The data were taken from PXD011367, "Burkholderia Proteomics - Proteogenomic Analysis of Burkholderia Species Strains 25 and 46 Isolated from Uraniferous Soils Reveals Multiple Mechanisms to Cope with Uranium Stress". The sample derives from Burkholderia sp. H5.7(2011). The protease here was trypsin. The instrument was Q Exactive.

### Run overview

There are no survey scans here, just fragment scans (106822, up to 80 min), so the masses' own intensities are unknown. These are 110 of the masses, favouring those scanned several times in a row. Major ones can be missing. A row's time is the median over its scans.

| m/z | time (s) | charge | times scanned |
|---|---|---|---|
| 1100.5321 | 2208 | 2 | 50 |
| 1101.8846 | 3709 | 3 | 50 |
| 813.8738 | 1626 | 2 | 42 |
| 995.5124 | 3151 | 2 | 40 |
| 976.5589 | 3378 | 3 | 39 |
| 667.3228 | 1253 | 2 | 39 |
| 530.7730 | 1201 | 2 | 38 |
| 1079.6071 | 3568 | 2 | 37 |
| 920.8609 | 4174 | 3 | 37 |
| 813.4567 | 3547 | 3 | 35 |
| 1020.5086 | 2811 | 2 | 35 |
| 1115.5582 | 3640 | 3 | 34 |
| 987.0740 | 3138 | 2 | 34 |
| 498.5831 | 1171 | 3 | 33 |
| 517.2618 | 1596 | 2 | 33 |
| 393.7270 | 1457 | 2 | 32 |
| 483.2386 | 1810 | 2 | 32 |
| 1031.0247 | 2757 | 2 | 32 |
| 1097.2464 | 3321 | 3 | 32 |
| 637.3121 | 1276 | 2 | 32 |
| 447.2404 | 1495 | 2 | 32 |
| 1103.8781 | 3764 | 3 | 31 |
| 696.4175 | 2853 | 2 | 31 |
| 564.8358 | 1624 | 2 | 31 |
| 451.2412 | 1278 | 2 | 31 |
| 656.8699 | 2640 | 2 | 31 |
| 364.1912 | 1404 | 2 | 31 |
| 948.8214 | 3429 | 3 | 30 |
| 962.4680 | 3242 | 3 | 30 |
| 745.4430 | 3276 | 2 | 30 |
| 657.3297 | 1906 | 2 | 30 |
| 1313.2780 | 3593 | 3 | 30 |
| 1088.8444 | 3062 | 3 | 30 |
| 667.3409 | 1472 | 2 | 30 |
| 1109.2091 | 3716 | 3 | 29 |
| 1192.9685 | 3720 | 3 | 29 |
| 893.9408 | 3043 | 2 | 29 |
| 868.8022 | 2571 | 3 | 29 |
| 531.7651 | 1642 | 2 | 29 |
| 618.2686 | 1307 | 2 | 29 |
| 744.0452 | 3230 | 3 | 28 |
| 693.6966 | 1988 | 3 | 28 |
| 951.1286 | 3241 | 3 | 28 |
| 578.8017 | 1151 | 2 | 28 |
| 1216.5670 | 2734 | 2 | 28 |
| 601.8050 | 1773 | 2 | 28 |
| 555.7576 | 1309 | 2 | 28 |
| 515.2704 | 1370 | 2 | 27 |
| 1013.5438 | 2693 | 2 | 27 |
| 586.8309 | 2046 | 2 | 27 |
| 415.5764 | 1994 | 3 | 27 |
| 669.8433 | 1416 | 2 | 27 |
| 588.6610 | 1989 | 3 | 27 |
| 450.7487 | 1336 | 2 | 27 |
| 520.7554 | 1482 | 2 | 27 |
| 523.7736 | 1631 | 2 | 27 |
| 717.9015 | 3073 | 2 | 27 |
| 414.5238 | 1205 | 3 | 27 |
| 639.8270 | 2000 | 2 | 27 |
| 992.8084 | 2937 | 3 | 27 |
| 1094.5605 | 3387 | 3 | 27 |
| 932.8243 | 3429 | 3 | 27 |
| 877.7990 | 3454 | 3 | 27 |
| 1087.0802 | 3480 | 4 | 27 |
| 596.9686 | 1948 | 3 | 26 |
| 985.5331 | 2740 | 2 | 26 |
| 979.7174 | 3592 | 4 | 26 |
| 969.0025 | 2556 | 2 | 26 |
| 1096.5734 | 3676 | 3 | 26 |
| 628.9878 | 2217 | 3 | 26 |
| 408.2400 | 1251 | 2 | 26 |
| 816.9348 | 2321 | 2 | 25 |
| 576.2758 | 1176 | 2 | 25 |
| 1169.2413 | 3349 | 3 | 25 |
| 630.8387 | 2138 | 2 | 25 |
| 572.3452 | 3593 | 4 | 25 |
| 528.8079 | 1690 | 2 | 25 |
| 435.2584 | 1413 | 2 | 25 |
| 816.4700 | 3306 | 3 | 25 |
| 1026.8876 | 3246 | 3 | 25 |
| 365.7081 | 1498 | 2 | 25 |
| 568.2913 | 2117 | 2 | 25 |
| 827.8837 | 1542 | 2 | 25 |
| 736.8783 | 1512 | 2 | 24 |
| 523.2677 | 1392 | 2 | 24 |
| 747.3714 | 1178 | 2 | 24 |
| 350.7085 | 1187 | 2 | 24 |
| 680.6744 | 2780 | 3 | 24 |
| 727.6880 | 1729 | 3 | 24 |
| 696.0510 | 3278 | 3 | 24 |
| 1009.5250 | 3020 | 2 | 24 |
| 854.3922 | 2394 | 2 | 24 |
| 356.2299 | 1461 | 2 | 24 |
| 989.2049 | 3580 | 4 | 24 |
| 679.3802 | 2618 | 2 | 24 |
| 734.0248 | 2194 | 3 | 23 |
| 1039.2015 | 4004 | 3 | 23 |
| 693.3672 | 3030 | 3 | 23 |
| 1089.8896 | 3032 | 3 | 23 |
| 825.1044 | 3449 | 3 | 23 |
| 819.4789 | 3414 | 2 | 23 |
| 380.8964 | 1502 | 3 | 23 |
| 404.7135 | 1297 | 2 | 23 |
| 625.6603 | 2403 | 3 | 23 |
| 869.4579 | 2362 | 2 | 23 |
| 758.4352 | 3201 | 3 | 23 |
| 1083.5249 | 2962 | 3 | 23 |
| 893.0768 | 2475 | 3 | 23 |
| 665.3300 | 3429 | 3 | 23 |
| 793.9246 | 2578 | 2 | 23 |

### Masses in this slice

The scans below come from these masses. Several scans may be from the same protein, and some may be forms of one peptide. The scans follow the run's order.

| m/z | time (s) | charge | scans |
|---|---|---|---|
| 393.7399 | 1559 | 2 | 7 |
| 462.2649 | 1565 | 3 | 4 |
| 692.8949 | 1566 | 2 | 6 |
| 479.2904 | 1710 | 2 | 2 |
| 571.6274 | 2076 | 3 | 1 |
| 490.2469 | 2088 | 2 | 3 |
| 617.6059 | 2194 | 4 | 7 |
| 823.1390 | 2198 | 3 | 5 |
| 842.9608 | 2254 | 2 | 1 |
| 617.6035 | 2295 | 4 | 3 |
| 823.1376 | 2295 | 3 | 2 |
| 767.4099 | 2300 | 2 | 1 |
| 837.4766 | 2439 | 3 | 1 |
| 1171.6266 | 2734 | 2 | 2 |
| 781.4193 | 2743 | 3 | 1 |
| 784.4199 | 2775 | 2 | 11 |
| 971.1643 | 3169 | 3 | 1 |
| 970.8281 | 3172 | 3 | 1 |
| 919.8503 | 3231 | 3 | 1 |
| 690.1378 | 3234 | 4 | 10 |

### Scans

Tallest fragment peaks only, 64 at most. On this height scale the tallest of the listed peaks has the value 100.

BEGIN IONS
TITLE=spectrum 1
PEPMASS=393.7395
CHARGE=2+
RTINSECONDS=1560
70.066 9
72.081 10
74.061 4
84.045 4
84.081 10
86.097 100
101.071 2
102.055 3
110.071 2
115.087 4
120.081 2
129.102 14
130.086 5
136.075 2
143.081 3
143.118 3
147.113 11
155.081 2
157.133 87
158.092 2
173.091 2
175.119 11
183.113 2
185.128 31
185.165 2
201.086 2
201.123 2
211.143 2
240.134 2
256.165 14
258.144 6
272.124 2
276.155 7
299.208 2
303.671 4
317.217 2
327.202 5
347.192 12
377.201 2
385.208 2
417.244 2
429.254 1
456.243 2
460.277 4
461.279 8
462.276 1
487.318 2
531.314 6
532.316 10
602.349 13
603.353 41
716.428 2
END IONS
Candidates, best first:
1. ALAALAEK 0.99
Ion assignments: E-H2O immonium at 84.05, K-NH3 immonium at 84.08, L/I immonium at 86.10, E immonium at 102.06, AA-CO internal at 115.09, y1-H2O at 129.10, y1-NH3 at 130.09, AA internal at 143.08, y1 at 147.11, a2 at 157.13, AE-CO internal at 173.09, b2 at 185.13, AE internal at 201.09, b3 at 256.17, y2-H2O at 258.14, y2 at 276.16, a4 at 299.21, b4 at 327.20, y3 at 347.19, ALAE internal at 385.21, y4 at 460.28, y5 at 531.31, y6 at 602.35

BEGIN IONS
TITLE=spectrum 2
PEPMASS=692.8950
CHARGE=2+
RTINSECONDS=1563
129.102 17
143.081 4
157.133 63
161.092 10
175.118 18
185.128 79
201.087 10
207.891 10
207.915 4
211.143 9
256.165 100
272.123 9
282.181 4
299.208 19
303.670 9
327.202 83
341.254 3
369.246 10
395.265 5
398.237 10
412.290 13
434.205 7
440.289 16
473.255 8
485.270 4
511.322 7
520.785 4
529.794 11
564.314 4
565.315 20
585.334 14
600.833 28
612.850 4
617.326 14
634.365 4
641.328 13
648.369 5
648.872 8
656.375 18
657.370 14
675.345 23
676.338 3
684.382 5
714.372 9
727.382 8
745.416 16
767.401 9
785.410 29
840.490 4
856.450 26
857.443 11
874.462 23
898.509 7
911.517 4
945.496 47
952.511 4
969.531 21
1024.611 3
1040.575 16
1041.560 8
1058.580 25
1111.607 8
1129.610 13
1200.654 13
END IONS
Against scan 1, this peptide measures about 598.31 Da heavier. The peaks in common include scan 1's b2, b3 and b4. Shifted by that mass: that scan's y1 to 745.42 (y7 here), y2 to 874.46 (y8 here), y3 to 945.50 (y9 here), y4 to 1058.58 (y10 here), y5 to 1129.61 (y11 here).
Candidates, best first:
1. ALAALAEKKQAEAA 0.99
Ion assignments: y2-H2O at 143.08, a2 at 157.13, y2 at 161.09, b2 at 185.13, AE internal at 201.09, b3 at 256.17, y3-H2O at 272.12, a4 at 299.21, b4 at 327.20, LAAL internal at 369.25, a5 at 412.29, b5 at 440.29, y9 2+ at 473.26, b6 at 511.32, y10-H2O 2+ at 520.79, y10 2+ at 529.79, y11 2+ at 565.32, y12 2+ at 600.83, b12 2+ at 612.85, y6 at 617.33, b13 2+ at 648.37, y13 2+ at 657.37, parent-NH3 2+ at 684.38, y7 at 745.42, y8-H2O at 856.45, y8-NH3 at 857.44, y8 at 874.46, y9 at 945.50, b10 at 1024.61, y10-H2O at 1040.58, y10-NH3 at 1041.56, y10 at 1058.58, y11-H2O at 1111.61, y11 at 1129.61, y12 at 1200.65

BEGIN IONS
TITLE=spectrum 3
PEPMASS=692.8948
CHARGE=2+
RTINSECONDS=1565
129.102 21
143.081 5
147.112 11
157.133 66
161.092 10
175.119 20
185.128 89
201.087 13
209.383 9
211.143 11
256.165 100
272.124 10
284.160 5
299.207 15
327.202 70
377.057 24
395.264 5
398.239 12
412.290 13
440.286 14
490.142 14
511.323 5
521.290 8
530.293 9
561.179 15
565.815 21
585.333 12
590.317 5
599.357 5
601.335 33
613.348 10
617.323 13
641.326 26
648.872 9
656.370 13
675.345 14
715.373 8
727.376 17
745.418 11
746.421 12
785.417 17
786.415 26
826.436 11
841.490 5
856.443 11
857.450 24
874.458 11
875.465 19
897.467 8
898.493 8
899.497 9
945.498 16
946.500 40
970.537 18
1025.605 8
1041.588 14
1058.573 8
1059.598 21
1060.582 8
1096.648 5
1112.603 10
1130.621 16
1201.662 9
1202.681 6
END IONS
The same precursor as scan 2 and at about the same time. Recurring here: scan 2's b5, b6, y2, y6, y7, y8, y9 and y10.
Candidates, best first:
1. ALAALAEKKQAEAA 0.99
Ion assignments: y2-H2O at 143.08, a2 at 157.13, y2 at 161.09, b2 at 185.13, AE internal at 201.09, b3 at 256.17, y3-H2O at 272.12, a4 at 299.21, b4 at 327.20, a5 at 412.29, b5 at 440.29, b6 at 511.32, y6 at 617.32, y7 at 745.42, y8-H2O at 856.44, y8 at 874.46, y9 at 945.50, y10 at 1058.57

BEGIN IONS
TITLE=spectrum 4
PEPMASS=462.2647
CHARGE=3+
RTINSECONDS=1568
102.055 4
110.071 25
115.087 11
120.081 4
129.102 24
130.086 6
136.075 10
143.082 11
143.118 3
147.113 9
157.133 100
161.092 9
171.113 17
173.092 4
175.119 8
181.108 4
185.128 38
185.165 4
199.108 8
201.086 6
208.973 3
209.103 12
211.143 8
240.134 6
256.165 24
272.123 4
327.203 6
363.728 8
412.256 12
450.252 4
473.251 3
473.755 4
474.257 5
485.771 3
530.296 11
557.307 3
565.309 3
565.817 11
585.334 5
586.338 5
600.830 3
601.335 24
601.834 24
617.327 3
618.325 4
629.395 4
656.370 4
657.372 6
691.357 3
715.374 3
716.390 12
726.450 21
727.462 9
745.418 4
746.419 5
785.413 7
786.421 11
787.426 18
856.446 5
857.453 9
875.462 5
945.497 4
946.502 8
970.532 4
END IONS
The same neutral mass as scan 3, at another charge and at about the same time. Recurring here: that scan's b2, b3, b4, y2, y6, y7 and y9.
Candidates, best first:
1. ALAALAEKKQAEAA 0.99
Ion assignments: E immonium at 102.06, y2-H2O at 143.08, a2 at 157.13, y2 at 161.09, b2 at 185.13, b3 at 256.17, y3-H2O at 272.12, b4 at 327.20, y9 2+ at 473.25, y11 2+ at 565.31, y12 2+ at 600.83, y6 at 617.33, y13 2+ at 657.37, y7 at 745.42, y8-H2O at 856.45, y9 at 945.50

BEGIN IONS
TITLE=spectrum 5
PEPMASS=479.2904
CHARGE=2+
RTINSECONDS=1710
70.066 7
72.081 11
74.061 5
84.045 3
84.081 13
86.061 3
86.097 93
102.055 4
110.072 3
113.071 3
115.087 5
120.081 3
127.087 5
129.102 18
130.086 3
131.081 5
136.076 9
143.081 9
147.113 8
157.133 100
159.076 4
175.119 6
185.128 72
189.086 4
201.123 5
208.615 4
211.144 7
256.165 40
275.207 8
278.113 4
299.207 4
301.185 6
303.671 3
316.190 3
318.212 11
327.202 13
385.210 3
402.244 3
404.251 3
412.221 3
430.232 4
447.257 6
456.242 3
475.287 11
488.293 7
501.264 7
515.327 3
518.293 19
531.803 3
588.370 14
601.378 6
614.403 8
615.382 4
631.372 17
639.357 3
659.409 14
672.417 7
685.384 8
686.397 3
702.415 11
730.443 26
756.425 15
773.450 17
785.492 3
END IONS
Relative to scan 1, the neutral mass is about 171.10 Da heavier. The peaks in common include scan 1's b2, b3, b4 and y1. Shifted by that mass: that scan's y2 to 447.26 (y3 here), y3 to 518.29 (y4 here), y4 to 631.37 (y5 here), y5 to 702.42 (y6 here), y6 to 773.45 (y7 here).
Candidates, best first:
1. ALAALAEK[Carbamyl]K 0.90
Ion assignments: E-H2O immonium at 84.05, K-NH3 immonium at 84.08, L/I immonium at 86.10, E immonium at 102.06, AA-CO internal at 115.09, y1-H2O at 129.10, y1-NH3 at 130.09, AA internal at 143.08, y1 at 147.11, a2 at 157.13, b2 at 185.13, b3 at 256.17, a4 at 299.21, y2-NH3 at 301.19, y5 2+ at 316.19, y2 at 318.21, b4 at 327.20, ALAE internal at 385.21, y3-NH3 at 430.23, y3 at 447.26, y4-NH3 at 501.26, y4 at 518.29, y5 at 631.37, y6-NH3 at 685.38, y6 at 702.42, y7-NH3 at 756.43, y7 at 773.45

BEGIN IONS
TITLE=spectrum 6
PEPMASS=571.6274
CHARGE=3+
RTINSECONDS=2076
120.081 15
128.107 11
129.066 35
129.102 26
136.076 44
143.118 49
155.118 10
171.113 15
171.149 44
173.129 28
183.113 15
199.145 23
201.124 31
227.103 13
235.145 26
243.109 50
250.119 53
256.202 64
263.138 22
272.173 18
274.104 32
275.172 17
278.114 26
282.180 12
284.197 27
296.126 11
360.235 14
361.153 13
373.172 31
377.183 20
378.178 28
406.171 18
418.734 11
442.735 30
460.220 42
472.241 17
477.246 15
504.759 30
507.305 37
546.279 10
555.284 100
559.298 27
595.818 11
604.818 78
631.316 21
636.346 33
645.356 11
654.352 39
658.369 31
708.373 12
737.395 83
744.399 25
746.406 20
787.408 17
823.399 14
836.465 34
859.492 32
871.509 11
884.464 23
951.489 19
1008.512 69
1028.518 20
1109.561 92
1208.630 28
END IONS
Candidates, best first:
1. GANYVVTGDVTEFGRK 0.99
Ion assignments: F immonium at 120.08, b2 at 129.07, y1-H2O at 129.10, Y immonium at 136.08, VV-CO internal at 171.15, VT-CO internal at 173.13, VT-H2O internal at 183.11, VV internal at 199.15, VT internal at 201.12, YV-CO internal at 235.15, b3 at 243.11, NY-CO internal at 250.12, YV internal at 263.14, TGD internal at 274.10, NY internal at 278.11, y3 at 360.24, VTGD internal at 373.17, NYV internal at 377.18, a4 at 378.18, b4 at 406.17, y7 2+ at 418.73, y9 2+ at 504.76, y4 at 507.31, y10-H2O 2+ at 546.28, y10 2+ at 555.28, y11-H2O 2+ at 595.82, y11 2+ at 604.82, y5 at 636.35, y12 2+ at 654.35, y6 at 737.40, y7 at 836.47, y8 at 951.49, y9 at 1008.51, y10 at 1109.56, y11 at 1208.63

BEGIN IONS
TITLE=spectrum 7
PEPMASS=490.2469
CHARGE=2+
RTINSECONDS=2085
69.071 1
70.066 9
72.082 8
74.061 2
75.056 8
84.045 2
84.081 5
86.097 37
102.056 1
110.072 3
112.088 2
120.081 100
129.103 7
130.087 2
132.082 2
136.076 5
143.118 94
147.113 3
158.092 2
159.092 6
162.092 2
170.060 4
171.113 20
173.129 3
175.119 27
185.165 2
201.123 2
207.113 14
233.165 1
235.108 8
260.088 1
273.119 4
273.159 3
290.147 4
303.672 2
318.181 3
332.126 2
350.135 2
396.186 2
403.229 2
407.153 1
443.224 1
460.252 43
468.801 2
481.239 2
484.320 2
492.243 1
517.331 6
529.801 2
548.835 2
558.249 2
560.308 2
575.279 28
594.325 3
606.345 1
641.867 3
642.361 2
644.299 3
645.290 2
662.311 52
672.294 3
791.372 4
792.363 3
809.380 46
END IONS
Candidates, best first:
1. GIFSDGIDR 0.99
Ion assignments: L/I immonium at 86.10, R-NH3 immonium at 112.09, F immonium at 120.08, a2 at 143.12, y1-NH3 at 158.09, b2 at 171.11, y1 at 175.12, FS-CO internal at 207.11, FS internal at 235.11, SDG internal at 260.09, y2-NH3 at 273.12, y2 at 290.15, b3 at 318.18, FSD-H2O internal at 332.13, FSD internal at 350.14, y7-H2O 2+ at 396.19, y3 at 403.23, y4-NH3 at 443.22, y4 at 460.25, parent-H2O 2+ at 481.24, y5-NH3 at 558.25, y5 at 575.28, y6-H2O at 644.30, y6-NH3 at 645.29, y6 at 662.31, y7-H2O at 791.37, y7 at 809.38

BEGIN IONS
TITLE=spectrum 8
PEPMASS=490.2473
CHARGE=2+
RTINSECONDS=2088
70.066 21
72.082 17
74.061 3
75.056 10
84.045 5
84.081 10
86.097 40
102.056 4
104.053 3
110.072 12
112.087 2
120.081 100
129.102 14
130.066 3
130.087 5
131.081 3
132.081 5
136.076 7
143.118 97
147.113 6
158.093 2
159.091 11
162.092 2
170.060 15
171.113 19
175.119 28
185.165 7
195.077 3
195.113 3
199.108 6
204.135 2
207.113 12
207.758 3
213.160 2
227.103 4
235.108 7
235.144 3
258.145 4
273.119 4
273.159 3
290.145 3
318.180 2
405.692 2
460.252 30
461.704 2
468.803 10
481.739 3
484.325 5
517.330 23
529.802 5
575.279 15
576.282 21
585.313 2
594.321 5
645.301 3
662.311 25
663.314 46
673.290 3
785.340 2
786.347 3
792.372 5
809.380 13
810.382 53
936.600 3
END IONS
The same precursor as scan 7 and at about the same time. The peaks in common include that scan's b2, b3, y1, y2, y4, y5, y6 and y7.
Candidates, best first:
1. GIFSDGIDR 0.99
Ion assignments: L/I immonium at 86.10, R-NH3 immonium at 112.09, F immonium at 120.08, a2 at 143.12, y1-NH3 at 158.09, b2 at 171.11, y1 at 175.12, FS-CO internal at 207.11, FS internal at 235.11, y2-NH3 at 273.12, y2 at 290.15, b3 at 318.18, y4 at 460.25, y5 at 575.28, y6 at 662.31, y7 at 809.38

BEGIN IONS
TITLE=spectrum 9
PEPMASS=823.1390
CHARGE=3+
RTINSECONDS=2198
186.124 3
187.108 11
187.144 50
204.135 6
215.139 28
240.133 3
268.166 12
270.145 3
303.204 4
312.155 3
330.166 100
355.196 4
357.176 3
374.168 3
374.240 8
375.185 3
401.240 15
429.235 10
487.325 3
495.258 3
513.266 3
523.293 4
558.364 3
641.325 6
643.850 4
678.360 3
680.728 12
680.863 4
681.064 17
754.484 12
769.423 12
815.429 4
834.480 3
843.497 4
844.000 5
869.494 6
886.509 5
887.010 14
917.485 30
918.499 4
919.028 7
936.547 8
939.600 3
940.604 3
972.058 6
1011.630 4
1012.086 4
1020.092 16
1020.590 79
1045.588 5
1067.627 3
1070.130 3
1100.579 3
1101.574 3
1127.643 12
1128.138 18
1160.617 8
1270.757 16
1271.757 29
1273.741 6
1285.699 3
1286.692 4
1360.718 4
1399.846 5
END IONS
Candidates, best first:
1. TLDVPAVSSAQKPYAGKPVAIAVGK 0.99
Ion assignments: y2-H2O at 186.12, y2-NH3 at 187.11, a2 at 187.14, y2 at 204.14, b2 at 215.14, VPA internal at 268.17, y3 at 303.20, b3-H2O at 312.16, b3 at 330.17, PAVS internal at 355.20, SSAQ internal at 374.17, y4 at 374.24, a4 at 401.24, b4 at 429.24, y5 at 487.33, PAVSSA internal at 513.27, y6 at 558.36, y8 at 754.48, y17-NH3 2+ at 834.48, y18 2+ at 886.51, y10 at 939.60, y10 isotope at 940.60, y21 2+ at 1020.09, y13 at 1270.76

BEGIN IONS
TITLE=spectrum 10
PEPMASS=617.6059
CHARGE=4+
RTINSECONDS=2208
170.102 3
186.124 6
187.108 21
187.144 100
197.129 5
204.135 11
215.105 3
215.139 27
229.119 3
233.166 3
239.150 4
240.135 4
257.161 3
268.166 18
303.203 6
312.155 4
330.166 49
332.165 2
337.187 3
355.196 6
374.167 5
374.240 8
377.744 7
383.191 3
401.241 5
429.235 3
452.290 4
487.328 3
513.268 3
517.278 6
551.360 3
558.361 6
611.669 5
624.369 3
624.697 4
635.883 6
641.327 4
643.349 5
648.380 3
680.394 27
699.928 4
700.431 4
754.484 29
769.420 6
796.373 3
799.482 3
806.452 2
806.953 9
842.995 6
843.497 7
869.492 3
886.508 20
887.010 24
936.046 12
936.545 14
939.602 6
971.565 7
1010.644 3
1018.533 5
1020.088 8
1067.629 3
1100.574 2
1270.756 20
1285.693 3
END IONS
The same neutral mass as scan 9, in a different charge state and at about the same time. Recurring here: scan 9's y4, y5, y6, y8, y10, y13, y18 2+ and y21 2+.
Candidates, best first:
1. TLDVPAVSSAQKPYAGKPVAIAVGK 0.99
Ion assignments: y2-H2O at 186.12, y2-NH3 at 187.11, a2 at 187.14, b2-H2O at 197.13, y2 at 204.14, DV internal at 215.11, b2 at 215.14, LD internal at 229.12, QK internal at 257.16, VPA internal at 268.17, y3 at 303.20, b3-H2O at 312.16, b3 at 330.17, PAVS internal at 355.20, SSAQ internal at 374.17, y4 at 374.24, y8 2+ at 377.74, DVPA internal at 383.19, a4 at 401.24, b4 at 429.24, PVAIA internal at 452.29, y5 at 487.33, PAVSSA internal at 513.27, QKPY internal at 517.28, PVAIAV internal at 551.36, y6 at 558.36, y19 3+ at 624.37, y13 2+ at 635.88, y21 3+ at 680.39, y14 2+ at 699.93, y14 2+ isotope at 700.43, y8 at 754.48, y16 2+ at 799.48, y17 2+ at 843.00, y17 2+ isotope at 843.50, y18 2+ at 886.51, y18 2+ isotope at 887.01, y19 2+ at 936.05, y19 2+ isotope at 936.55, y10 at 939.60, y20 2+ at 971.57, y11 at 1010.64, y21 2+ at 1020.09, y13 at 1270.76

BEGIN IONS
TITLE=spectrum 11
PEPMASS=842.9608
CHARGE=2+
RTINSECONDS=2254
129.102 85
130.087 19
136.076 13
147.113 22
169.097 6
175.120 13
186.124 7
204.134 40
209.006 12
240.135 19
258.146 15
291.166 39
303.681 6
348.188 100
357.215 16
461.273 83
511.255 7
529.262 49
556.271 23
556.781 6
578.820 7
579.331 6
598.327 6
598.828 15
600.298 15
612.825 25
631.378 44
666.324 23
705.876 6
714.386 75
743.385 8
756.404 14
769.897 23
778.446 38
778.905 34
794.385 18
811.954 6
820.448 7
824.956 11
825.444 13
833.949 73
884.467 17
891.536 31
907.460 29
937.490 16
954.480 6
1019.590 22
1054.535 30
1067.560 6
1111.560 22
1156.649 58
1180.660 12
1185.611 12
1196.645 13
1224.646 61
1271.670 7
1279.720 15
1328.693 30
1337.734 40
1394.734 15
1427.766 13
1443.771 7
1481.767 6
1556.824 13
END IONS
Candidates, best first:
1. KEVGDHQLFGILGSGK 0.99
Ion assignments: y1-H2O at 129.10, y1-NH3 at 130.09, y1 at 147.11, y2-H2O at 186.12, y2 at 204.13, b2-H2O at 240.14, b2 at 258.15, y3 at 291.17, y4 at 348.19, b3 at 357.22, y5 at 461.27, b5-H2O at 511.26, b5 at 529.26, b10 2+ at 556.27, y11 2+ at 578.82, b11 2+ at 612.83, y7 at 631.38, b6 at 666.32, y14-NH3 2+ at 705.88, y14 2+ at 714.39, b15 2+ at 769.90, y8 at 778.45, y15 2+ at 778.91, b7 at 794.39, parent-H2O 2+ at 833.95, y9 at 891.54, b8 at 907.46, y10 at 1019.59, b9 at 1054.54, b10 at 1111.56, y11 at 1156.65, a11 at 1196.65, b11 at 1224.65, y12 at 1271.67, y13 at 1328.69, b12 at 1337.73, b13 at 1394.73, y14 at 1427.77, b14 at 1481.77, y15 at 1556.82

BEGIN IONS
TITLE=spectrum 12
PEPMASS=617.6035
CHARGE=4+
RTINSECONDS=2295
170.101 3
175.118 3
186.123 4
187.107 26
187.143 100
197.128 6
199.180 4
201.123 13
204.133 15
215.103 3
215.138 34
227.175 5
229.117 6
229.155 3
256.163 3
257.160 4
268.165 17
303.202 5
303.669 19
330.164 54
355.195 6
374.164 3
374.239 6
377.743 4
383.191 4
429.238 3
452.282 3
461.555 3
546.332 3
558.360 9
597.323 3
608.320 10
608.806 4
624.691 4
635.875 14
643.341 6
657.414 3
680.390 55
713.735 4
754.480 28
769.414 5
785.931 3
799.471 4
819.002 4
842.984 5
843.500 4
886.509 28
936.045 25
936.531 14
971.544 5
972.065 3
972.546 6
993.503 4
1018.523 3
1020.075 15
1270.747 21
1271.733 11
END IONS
The same precursor as scan 10. Recurring here: scan 10's y13 2+, y16 2+, y17 2+, y18 2+, y19 2+, y20 2+, y21 2+ and y21 3+.
Candidates, best first:
1. TLDVPAVSSAQKPYAGKPVAIAVGK 0.99
Ion assignments: y2-H2O at 186.12, y2-NH3 at 187.11, a2 at 187.14, b2-H2O at 197.13, LD-CO internal at 201.12, y2 at 204.13, DV internal at 215.10, b2 at 215.14, LD internal at 229.12, AIA internal at 256.16, QK internal at 257.16, VPA internal at 268.17, y3 at 303.20, b3 at 330.16, PAVS internal at 355.20, SSAQ internal at 374.16, y4 at 374.24, y8 2+ at 377.74, DVPA internal at 383.19, b4 at 429.24, PVAIA internal at 452.28, y6 at 558.36, b6 at 597.32, y13 2+ at 635.88, y21 3+ at 680.39, y8 at 754.48, y16 2+ at 799.47, y17 2+ at 842.98, y18 2+ at 886.51, y19 2+ at 936.05, y20 2+ at 971.54, y21 2+ at 1020.08, y13 at 1270.75

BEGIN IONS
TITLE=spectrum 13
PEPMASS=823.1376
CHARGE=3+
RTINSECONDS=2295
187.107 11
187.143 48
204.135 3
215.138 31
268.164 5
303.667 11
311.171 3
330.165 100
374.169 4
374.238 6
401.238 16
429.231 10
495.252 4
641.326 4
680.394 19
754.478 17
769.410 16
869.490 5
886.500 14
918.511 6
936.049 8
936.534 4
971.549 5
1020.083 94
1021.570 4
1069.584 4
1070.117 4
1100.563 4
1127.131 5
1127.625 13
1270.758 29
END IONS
The same neutral mass as scan 10, at another charge. The peaks in common include scan 10's y2, y4, y8, y13, y18 2+, y19 2+, y20 2+ and y21 2+.
Candidates, best first:
1. TLDVPAVSSAQKPYAGKPVAIAVGK 0.90
Ion assignments: y2-NH3 at 187.11, a2 at 187.14, y2 at 204.14, b2 at 215.14, VPA internal at 268.16, b3 at 330.17, y4 at 374.24, a4 at 401.24, b4 at 429.23, y8 at 754.48, y18 2+ at 886.50, y19 2+ at 936.05, y20 2+ at 971.55, y21 2+ at 1020.08, y23 2+ at 1127.13, y23 2+ isotope at 1127.63, y13 at 1270.76

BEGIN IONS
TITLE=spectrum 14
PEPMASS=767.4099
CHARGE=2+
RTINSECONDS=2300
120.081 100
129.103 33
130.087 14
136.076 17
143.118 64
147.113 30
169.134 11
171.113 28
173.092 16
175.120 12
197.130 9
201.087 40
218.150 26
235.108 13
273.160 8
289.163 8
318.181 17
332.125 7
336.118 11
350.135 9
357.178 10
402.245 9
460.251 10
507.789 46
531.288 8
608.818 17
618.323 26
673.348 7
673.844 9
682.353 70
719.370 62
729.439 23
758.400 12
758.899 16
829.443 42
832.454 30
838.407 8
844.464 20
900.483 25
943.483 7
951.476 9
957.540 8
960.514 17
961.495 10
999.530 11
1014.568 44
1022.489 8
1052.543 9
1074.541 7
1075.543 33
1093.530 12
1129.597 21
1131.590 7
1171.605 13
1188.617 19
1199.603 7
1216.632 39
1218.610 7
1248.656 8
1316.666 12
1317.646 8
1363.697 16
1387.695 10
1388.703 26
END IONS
Compared with scan 8, this peptide measures about 554.33 Da heavier. Shared peaks include that scan's b2 and b3. Moved by the same mass: scan 8's y1 to 729.44 (y7 here), y2 to 844.46 (y8 here), y4 to 1014.57 (y10 here), y5 to 1129.60 (y11 here), y6 to 1216.63 (y12 here).
Candidates, best first:
1. GIFSDGIDRLGGQAK 0.99
Ion assignments: F immonium at 120.08, y1-H2O at 129.10, y1-NH3 at 130.09, a2 at 143.12, y1 at 147.11, b2 at 171.11, y2 at 218.15, FS internal at 235.11, b3 at 318.18, FSD-H2O internal at 332.13, FSD internal at 350.14, y5 at 460.25, y10 2+ at 507.79, y12 2+ at 608.82, y13-H2O 2+ at 673.35, y13-NH3 2+ at 673.84, y13 2+ at 682.35, y7 at 729.44, parent-H2O 2+ at 758.40, parent-NH3 2+ at 758.90, y8 at 844.46, y9 at 957.54, y10 at 1014.57, y11 at 1129.60, b11 at 1131.59, y12-NH3 at 1199.60, y12 at 1216.63, b13 at 1316.67, y13 at 1363.70, b14 at 1387.70

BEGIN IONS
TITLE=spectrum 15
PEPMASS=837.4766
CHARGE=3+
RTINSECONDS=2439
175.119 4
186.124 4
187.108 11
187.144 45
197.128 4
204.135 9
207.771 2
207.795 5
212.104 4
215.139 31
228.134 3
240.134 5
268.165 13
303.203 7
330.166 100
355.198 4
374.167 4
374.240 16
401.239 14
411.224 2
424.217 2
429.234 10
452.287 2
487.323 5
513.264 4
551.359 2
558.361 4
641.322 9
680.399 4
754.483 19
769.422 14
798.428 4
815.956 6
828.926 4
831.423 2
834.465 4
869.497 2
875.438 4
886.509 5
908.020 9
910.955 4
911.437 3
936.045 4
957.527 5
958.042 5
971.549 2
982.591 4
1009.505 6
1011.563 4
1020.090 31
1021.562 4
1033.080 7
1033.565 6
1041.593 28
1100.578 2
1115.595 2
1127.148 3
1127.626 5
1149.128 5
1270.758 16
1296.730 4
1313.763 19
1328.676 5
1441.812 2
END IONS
Candidates, best first: no peptide assigned

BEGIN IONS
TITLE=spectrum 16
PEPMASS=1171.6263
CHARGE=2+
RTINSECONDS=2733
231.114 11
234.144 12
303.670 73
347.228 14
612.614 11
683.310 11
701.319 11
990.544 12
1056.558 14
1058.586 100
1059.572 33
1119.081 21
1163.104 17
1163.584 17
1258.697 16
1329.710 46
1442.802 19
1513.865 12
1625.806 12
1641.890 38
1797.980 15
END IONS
Candidates, best first:
1. VMDQAGVQALASIPSREELLSK 0.90
Ion assignments: b2 at 231.11, y2 at 234.14, y3 at 347.23, b7-H2O at 683.31, b7 at 701.32, y19-NH3 2+ at 990.54, y20 2+ at 1056.56, y9 at 1058.59, parent-NH3 2+ at 1163.10, y11 at 1258.70, y12 at 1329.71, y13 at 1442.80, y14 at 1513.87, y15 at 1641.89, y17 at 1797.98

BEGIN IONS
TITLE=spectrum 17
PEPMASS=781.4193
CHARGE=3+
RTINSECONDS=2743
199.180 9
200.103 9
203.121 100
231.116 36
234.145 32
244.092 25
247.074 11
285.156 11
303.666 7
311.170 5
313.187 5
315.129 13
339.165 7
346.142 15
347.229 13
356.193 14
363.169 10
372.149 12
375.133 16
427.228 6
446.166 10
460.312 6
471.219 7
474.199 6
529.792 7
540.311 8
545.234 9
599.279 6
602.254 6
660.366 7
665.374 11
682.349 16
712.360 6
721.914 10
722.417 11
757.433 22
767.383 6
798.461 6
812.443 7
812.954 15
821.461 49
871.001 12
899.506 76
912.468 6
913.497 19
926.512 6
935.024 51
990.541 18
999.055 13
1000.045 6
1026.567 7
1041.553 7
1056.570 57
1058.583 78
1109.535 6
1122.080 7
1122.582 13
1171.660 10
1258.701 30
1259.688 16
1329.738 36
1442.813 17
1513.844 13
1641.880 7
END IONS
The same neutral mass as scan 16, in a different charge state and at about the same time. Shared peaks include scan 16's y2, y3, y9, y11, y12, y13, y14 and y20 2+.
Candidates, best first:
1. VMDQAGVQALASIPSREELLSK 0.99
Ion assignments: QA internal at 200.10, a2 at 203.12, b2 at 231.12, y2 at 234.15, DQ internal at 244.09, MD internal at 247.07, GVQ internal at 285.16, QAL internal at 313.19, DQA internal at 315.13, b3 at 346.14, y3 at 347.23, QAGV internal at 356.19, DQAG internal at 372.15, MDQ internal at 375.13, y4 at 460.31, b4 at 474.20, y9 2+ at 529.79, b5 at 545.23, PSREE internal at 599.28, b6 at 602.25, y12 2+ at 665.37, PSREEL internal at 712.36, y13 2+ at 721.91, y13 2+ isotope at 722.42, y14 2+ at 757.43, y15-NH3 2+ at 812.95, y15 2+ at 821.46, y16 2+ at 871.00, y17 2+ at 899.51, y18-NH3 2+ at 926.51, y18 2+ at 935.02, y19-NH3 2+ at 990.54, y19 2+ at 999.06, y9-NH3 at 1041.55, y20 2+ at 1056.57, y9 at 1058.58, y21 2+ at 1122.08, y21 2+ isotope at 1122.58, y10 at 1171.66, y11 at 1258.70, y12 at 1329.74, y13 at 1442.81, y14 at 1513.84

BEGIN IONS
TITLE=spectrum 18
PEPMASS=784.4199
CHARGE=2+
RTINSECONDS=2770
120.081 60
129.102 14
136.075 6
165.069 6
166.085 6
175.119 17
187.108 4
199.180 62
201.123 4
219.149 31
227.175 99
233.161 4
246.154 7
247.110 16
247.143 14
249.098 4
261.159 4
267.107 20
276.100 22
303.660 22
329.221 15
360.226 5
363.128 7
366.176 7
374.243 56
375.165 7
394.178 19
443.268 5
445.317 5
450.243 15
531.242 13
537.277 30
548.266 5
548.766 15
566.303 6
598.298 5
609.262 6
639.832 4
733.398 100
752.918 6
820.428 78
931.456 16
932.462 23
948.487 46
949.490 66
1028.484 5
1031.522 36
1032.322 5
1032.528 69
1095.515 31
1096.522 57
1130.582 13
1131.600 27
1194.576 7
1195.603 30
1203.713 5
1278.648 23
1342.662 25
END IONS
Candidates, best first:
1. LLFVM[Oxidation]QSPVSGFAR 0.99
Ion assignments: F immonium at 120.08, y1 at 175.12, VS internal at 187.11, a2 at 199.18, FV-CO internal at 219.15, b2 at 227.18, y2 at 246.15, VM[Oxidation] internal at 247.11, FV internal at 247.14, LF internal at 261.16, M[Oxidation]Q internal at 276.10, LFV internal at 360.23, b3 at 374.24, FVM[Oxidation] internal at 394.18, y4 at 450.24, y5 at 537.28, y10 2+ at 548.27, y7 at 733.40, y8 at 820.43, y9-NH3 at 931.46, y9 at 948.49, y10-CH4SO at 1031.52, y10 at 1095.52

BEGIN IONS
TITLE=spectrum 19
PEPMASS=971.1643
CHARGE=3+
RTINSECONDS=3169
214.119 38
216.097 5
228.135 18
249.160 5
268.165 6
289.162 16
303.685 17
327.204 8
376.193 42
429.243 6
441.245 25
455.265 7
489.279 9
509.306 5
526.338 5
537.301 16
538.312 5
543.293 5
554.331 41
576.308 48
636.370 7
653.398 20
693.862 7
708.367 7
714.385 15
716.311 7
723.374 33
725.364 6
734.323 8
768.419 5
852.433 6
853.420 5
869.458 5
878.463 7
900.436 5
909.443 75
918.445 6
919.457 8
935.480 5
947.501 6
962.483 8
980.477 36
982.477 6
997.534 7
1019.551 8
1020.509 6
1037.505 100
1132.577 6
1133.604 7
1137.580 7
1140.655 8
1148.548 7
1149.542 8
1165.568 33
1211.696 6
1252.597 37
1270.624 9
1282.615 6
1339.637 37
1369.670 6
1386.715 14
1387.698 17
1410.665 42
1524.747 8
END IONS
Candidates, best first:
1. VNLNIVDTTTSEVIASSQGAGEFSLSNR picked at isotope +2 0.99
Ion assignments: b2 at 214.12, SQ internal at 216.10, NL internal at 228.14, y2 at 289.16, b3 at 327.20, y3 at 376.19, b4 at 441.25, NLNI internal at 455.27, y4 at 489.28, a5 at 526.34, b5-NH3 at 537.30, b5 at 554.33, y5 at 576.31, b6-NH3 at 636.37, b6 at 653.40, y6 at 723.37, b7 at 768.42, y7 at 852.43, y8 at 909.44, y9-H2O at 962.48, y9 at 980.48, y10 at 1037.51, y11-NH3 at 1148.55, y11-NH3 isotope at 1149.54, y11 at 1165.57, y12 at 1252.60, b12-NH3 at 1270.62, y13 at 1339.64, b13-NH3 at 1369.67, b13 at 1386.72, y14 at 1410.67

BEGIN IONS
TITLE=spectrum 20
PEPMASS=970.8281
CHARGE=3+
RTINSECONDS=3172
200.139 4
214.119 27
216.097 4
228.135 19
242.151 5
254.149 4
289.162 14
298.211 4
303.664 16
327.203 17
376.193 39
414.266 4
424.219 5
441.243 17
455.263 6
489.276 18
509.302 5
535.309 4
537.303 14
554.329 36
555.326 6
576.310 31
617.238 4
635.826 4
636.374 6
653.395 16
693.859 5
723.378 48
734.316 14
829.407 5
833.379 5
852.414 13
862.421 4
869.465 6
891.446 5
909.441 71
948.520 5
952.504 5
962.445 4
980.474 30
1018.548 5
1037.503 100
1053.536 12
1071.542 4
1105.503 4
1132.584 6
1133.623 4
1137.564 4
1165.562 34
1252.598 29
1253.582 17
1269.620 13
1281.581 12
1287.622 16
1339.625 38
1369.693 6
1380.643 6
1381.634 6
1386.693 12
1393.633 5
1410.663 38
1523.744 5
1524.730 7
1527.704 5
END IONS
Candidates, best first:
1. VNLNIVDTTTSEVIASSQGAGEFSLSNR picked at isotope +1 0.99
Ion assignments: NL-CO internal at 200.14, b2 at 214.12, SQ internal at 216.10, NL internal at 228.14, y2 at 289.16, b3 at 327.20, y3 at 376.19, b4-NH3 at 424.22, b4 at 441.24, NLNI internal at 455.26, y4 at 489.28, b5-NH3 at 537.30, b5 at 554.33, y5 at 576.31, b6-NH3 at 636.37, b6 at 653.40, y6 at 723.38, y7 at 852.41, b8 at 869.47, y8-H2O at 891.45, y8 at 909.44, b9-H2O at 952.50, y9 at 980.47, y10 at 1037.50, y11 at 1165.56, y12 at 1252.60, b12-H2O at 1269.62, b12 at 1287.62, y13 at 1339.63, b13-NH3 at 1369.69, b13 at 1386.69, y14-NH3 at 1393.63, y14 at 1410.66, y15 at 1523.74

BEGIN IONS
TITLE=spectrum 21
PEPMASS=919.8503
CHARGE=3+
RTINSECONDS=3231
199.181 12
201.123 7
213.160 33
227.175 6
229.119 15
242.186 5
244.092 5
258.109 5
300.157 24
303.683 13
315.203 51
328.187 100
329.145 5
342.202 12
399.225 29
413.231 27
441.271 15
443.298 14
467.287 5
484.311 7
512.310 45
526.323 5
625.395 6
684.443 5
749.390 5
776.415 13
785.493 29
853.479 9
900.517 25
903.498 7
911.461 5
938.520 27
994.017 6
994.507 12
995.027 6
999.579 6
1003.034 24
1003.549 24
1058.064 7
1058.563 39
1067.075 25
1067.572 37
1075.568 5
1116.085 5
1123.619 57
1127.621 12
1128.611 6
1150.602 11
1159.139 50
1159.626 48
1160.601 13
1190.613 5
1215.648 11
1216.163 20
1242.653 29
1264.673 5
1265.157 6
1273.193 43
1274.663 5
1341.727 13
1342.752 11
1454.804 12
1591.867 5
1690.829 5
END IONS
Candidates, best first:
1. VLDLAIQEAVNHLVDQVDAGTLKPAK 0.99
Ion assignments: y2-NH3 at 201.12, b2 at 213.16, LD internal at 229.12, LK internal at 242.19, DQ internal at 244.09, QE internal at 258.11, DLA internal at 300.16, y3 at 315.20, b3 at 328.19, QEA internal at 329.15, LDL internal at 342.20, b4 at 441.27, y4 at 443.30, a5 at 484.31, b5 at 512.31, b6 at 625.40, y8 at 785.49, y16 2+ at 853.48, y9 at 900.52, y18 2+ at 938.52, y19-H2O 2+ at 994.02, y19-NH3 2+ at 994.51, y10 at 999.58, y19 2+ at 1003.03, y20-H2O 2+ at 1058.06, y20-NH3 2+ at 1058.56, y20 2+ at 1067.08, y20 2+ isotope at 1067.57, y21 2+ at 1123.62, y11 at 1127.62, y22-NH3 2+ at 1150.60, y22 2+ at 1159.14, y23 2+ at 1215.65, y12 at 1242.65, y24-NH3 2+ at 1264.67, y24 2+ at 1273.19, y13 at 1341.73, y14 at 1454.80, y15 at 1591.87

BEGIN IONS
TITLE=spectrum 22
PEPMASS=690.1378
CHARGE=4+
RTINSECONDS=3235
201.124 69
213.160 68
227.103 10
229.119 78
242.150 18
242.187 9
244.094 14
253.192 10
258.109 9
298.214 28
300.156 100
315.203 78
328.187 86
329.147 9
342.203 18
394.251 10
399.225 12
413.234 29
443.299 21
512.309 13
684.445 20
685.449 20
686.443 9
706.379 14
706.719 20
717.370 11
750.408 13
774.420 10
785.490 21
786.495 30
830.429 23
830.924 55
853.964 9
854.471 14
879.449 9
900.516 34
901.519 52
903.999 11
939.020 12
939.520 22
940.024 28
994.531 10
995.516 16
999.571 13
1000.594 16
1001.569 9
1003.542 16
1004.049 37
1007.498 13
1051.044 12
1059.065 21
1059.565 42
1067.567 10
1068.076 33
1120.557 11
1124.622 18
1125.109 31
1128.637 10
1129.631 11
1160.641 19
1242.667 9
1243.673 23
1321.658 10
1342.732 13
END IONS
The same neutral mass as scan 21, at another charge and at about the same time. Shared peaks include that scan's b2, b3, b5, y3, y4, y8, y9 and y12.
Candidates, best first:
1. VLDLAIQEAVNHLVDQVDAGTLKPAK 0.90
Ion assignments: y2-NH3 at 201.12, b2 at 213.16, DAG internal at 244.09, LAI internal at 298.21, DLA internal at 300.16, y3 at 315.20, b3 at 328.19, QEA internal at 329.15, LDL internal at 342.20, y4 at 443.30, b5 at 512.31, y8 at 785.49, y9 at 900.52, y19-NH3 2+ at 994.53, b20 2+ at 1051.04, y12 at 1242.67

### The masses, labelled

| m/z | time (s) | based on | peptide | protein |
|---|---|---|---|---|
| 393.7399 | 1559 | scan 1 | ALAALAEK | rplJ |
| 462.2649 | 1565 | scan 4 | ALAALAEKKQAEAA | rplJ |
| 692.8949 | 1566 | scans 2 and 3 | ALAALAEKKQAEAA | rplJ |
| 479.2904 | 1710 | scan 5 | ALAALAEK[Carbamyl]K | rplJ |
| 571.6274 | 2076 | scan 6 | GANYVVTGDVTEFGRK | Curli production assembly protein CsgG (A0A103QPH8) |
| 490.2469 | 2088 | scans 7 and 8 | GIFSDGIDR | Curli production assembly protein CsgG (A0A103QPH8) |
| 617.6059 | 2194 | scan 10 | TLDVPAVSSAQKPYAGKPVAIAVGK | a variant or close relative of Curli production assembly protein CsgG (A0A103QPH8) |
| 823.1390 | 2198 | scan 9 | TLDVPAVSSAQKPYAGKPVAIAVGK | a variant or close relative of Curli production assembly protein CsgG (A0A103QPH8) |
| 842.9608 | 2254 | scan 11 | KEVGDHQLFGILGSGK | Curli production assembly protein CsgG (A0A103QPH8) |
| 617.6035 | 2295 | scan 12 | TLDVPAVSSAQKPYAGKPVAIAVGK | a variant or close relative of Curli production assembly protein CsgG (A0A103QPH8) |
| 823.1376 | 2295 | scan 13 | TLDVPAVSSAQKPYAGKPVAIAVGK | a variant or close relative of Curli production assembly protein CsgG (A0A103QPH8) |
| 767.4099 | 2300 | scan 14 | GIFSDGIDRLGGQAK | Curli production assembly protein CsgG (A0A103QPH8) |
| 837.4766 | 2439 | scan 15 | not assigned | - |
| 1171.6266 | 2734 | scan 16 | VMDQAGVQALASIPSREELLSK | rplJ |
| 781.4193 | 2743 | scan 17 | VMDQAGVQALASIPSREELLSK | rplJ |
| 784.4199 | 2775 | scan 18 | LLFVM[Oxidation]QSPVSGFAR | rplJ |
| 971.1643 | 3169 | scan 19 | VNLNIVDTTTSEVIASSQGAGEFSLSNR picked at isotope +2 | Curli production assembly protein CsgG (A0A103QPH8) |
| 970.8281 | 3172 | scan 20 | VNLNIVDTTTSEVIASSQGAGEFSLSNR picked at isotope +1 | Curli production assembly protein CsgG (A0A103QPH8) |
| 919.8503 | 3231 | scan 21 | VLDLAIQEAVNHLVDQVDAGTLKPAK | a variant or close relative of Curli production assembly protein CsgG (A0A103QPH8) |
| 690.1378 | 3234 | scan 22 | VLDLAIQEAVNHLVDQVDAGTLKPAK | a variant or close relative of Curli production assembly protein CsgG (A0A103QPH8) |

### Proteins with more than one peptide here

- Scans 1, 2, 3, 4, 5, 16, 17 and 18: 5 peptides of Large ribosomal subunit protein uL10 (rplJ, A0AB74D499, Burkholderia ubonensis). These scans cover residues 116-165 of its 165 residues.
- Scans 6, 7, 8, 9, 10, 11, 12, 13, 14, 19, 20, 21 and 22: 7 peptides of Curli production assembly protein CsgG (WJ33_07735, A0A103QPH8, Burkholderia ubonensis) or of its close relatives.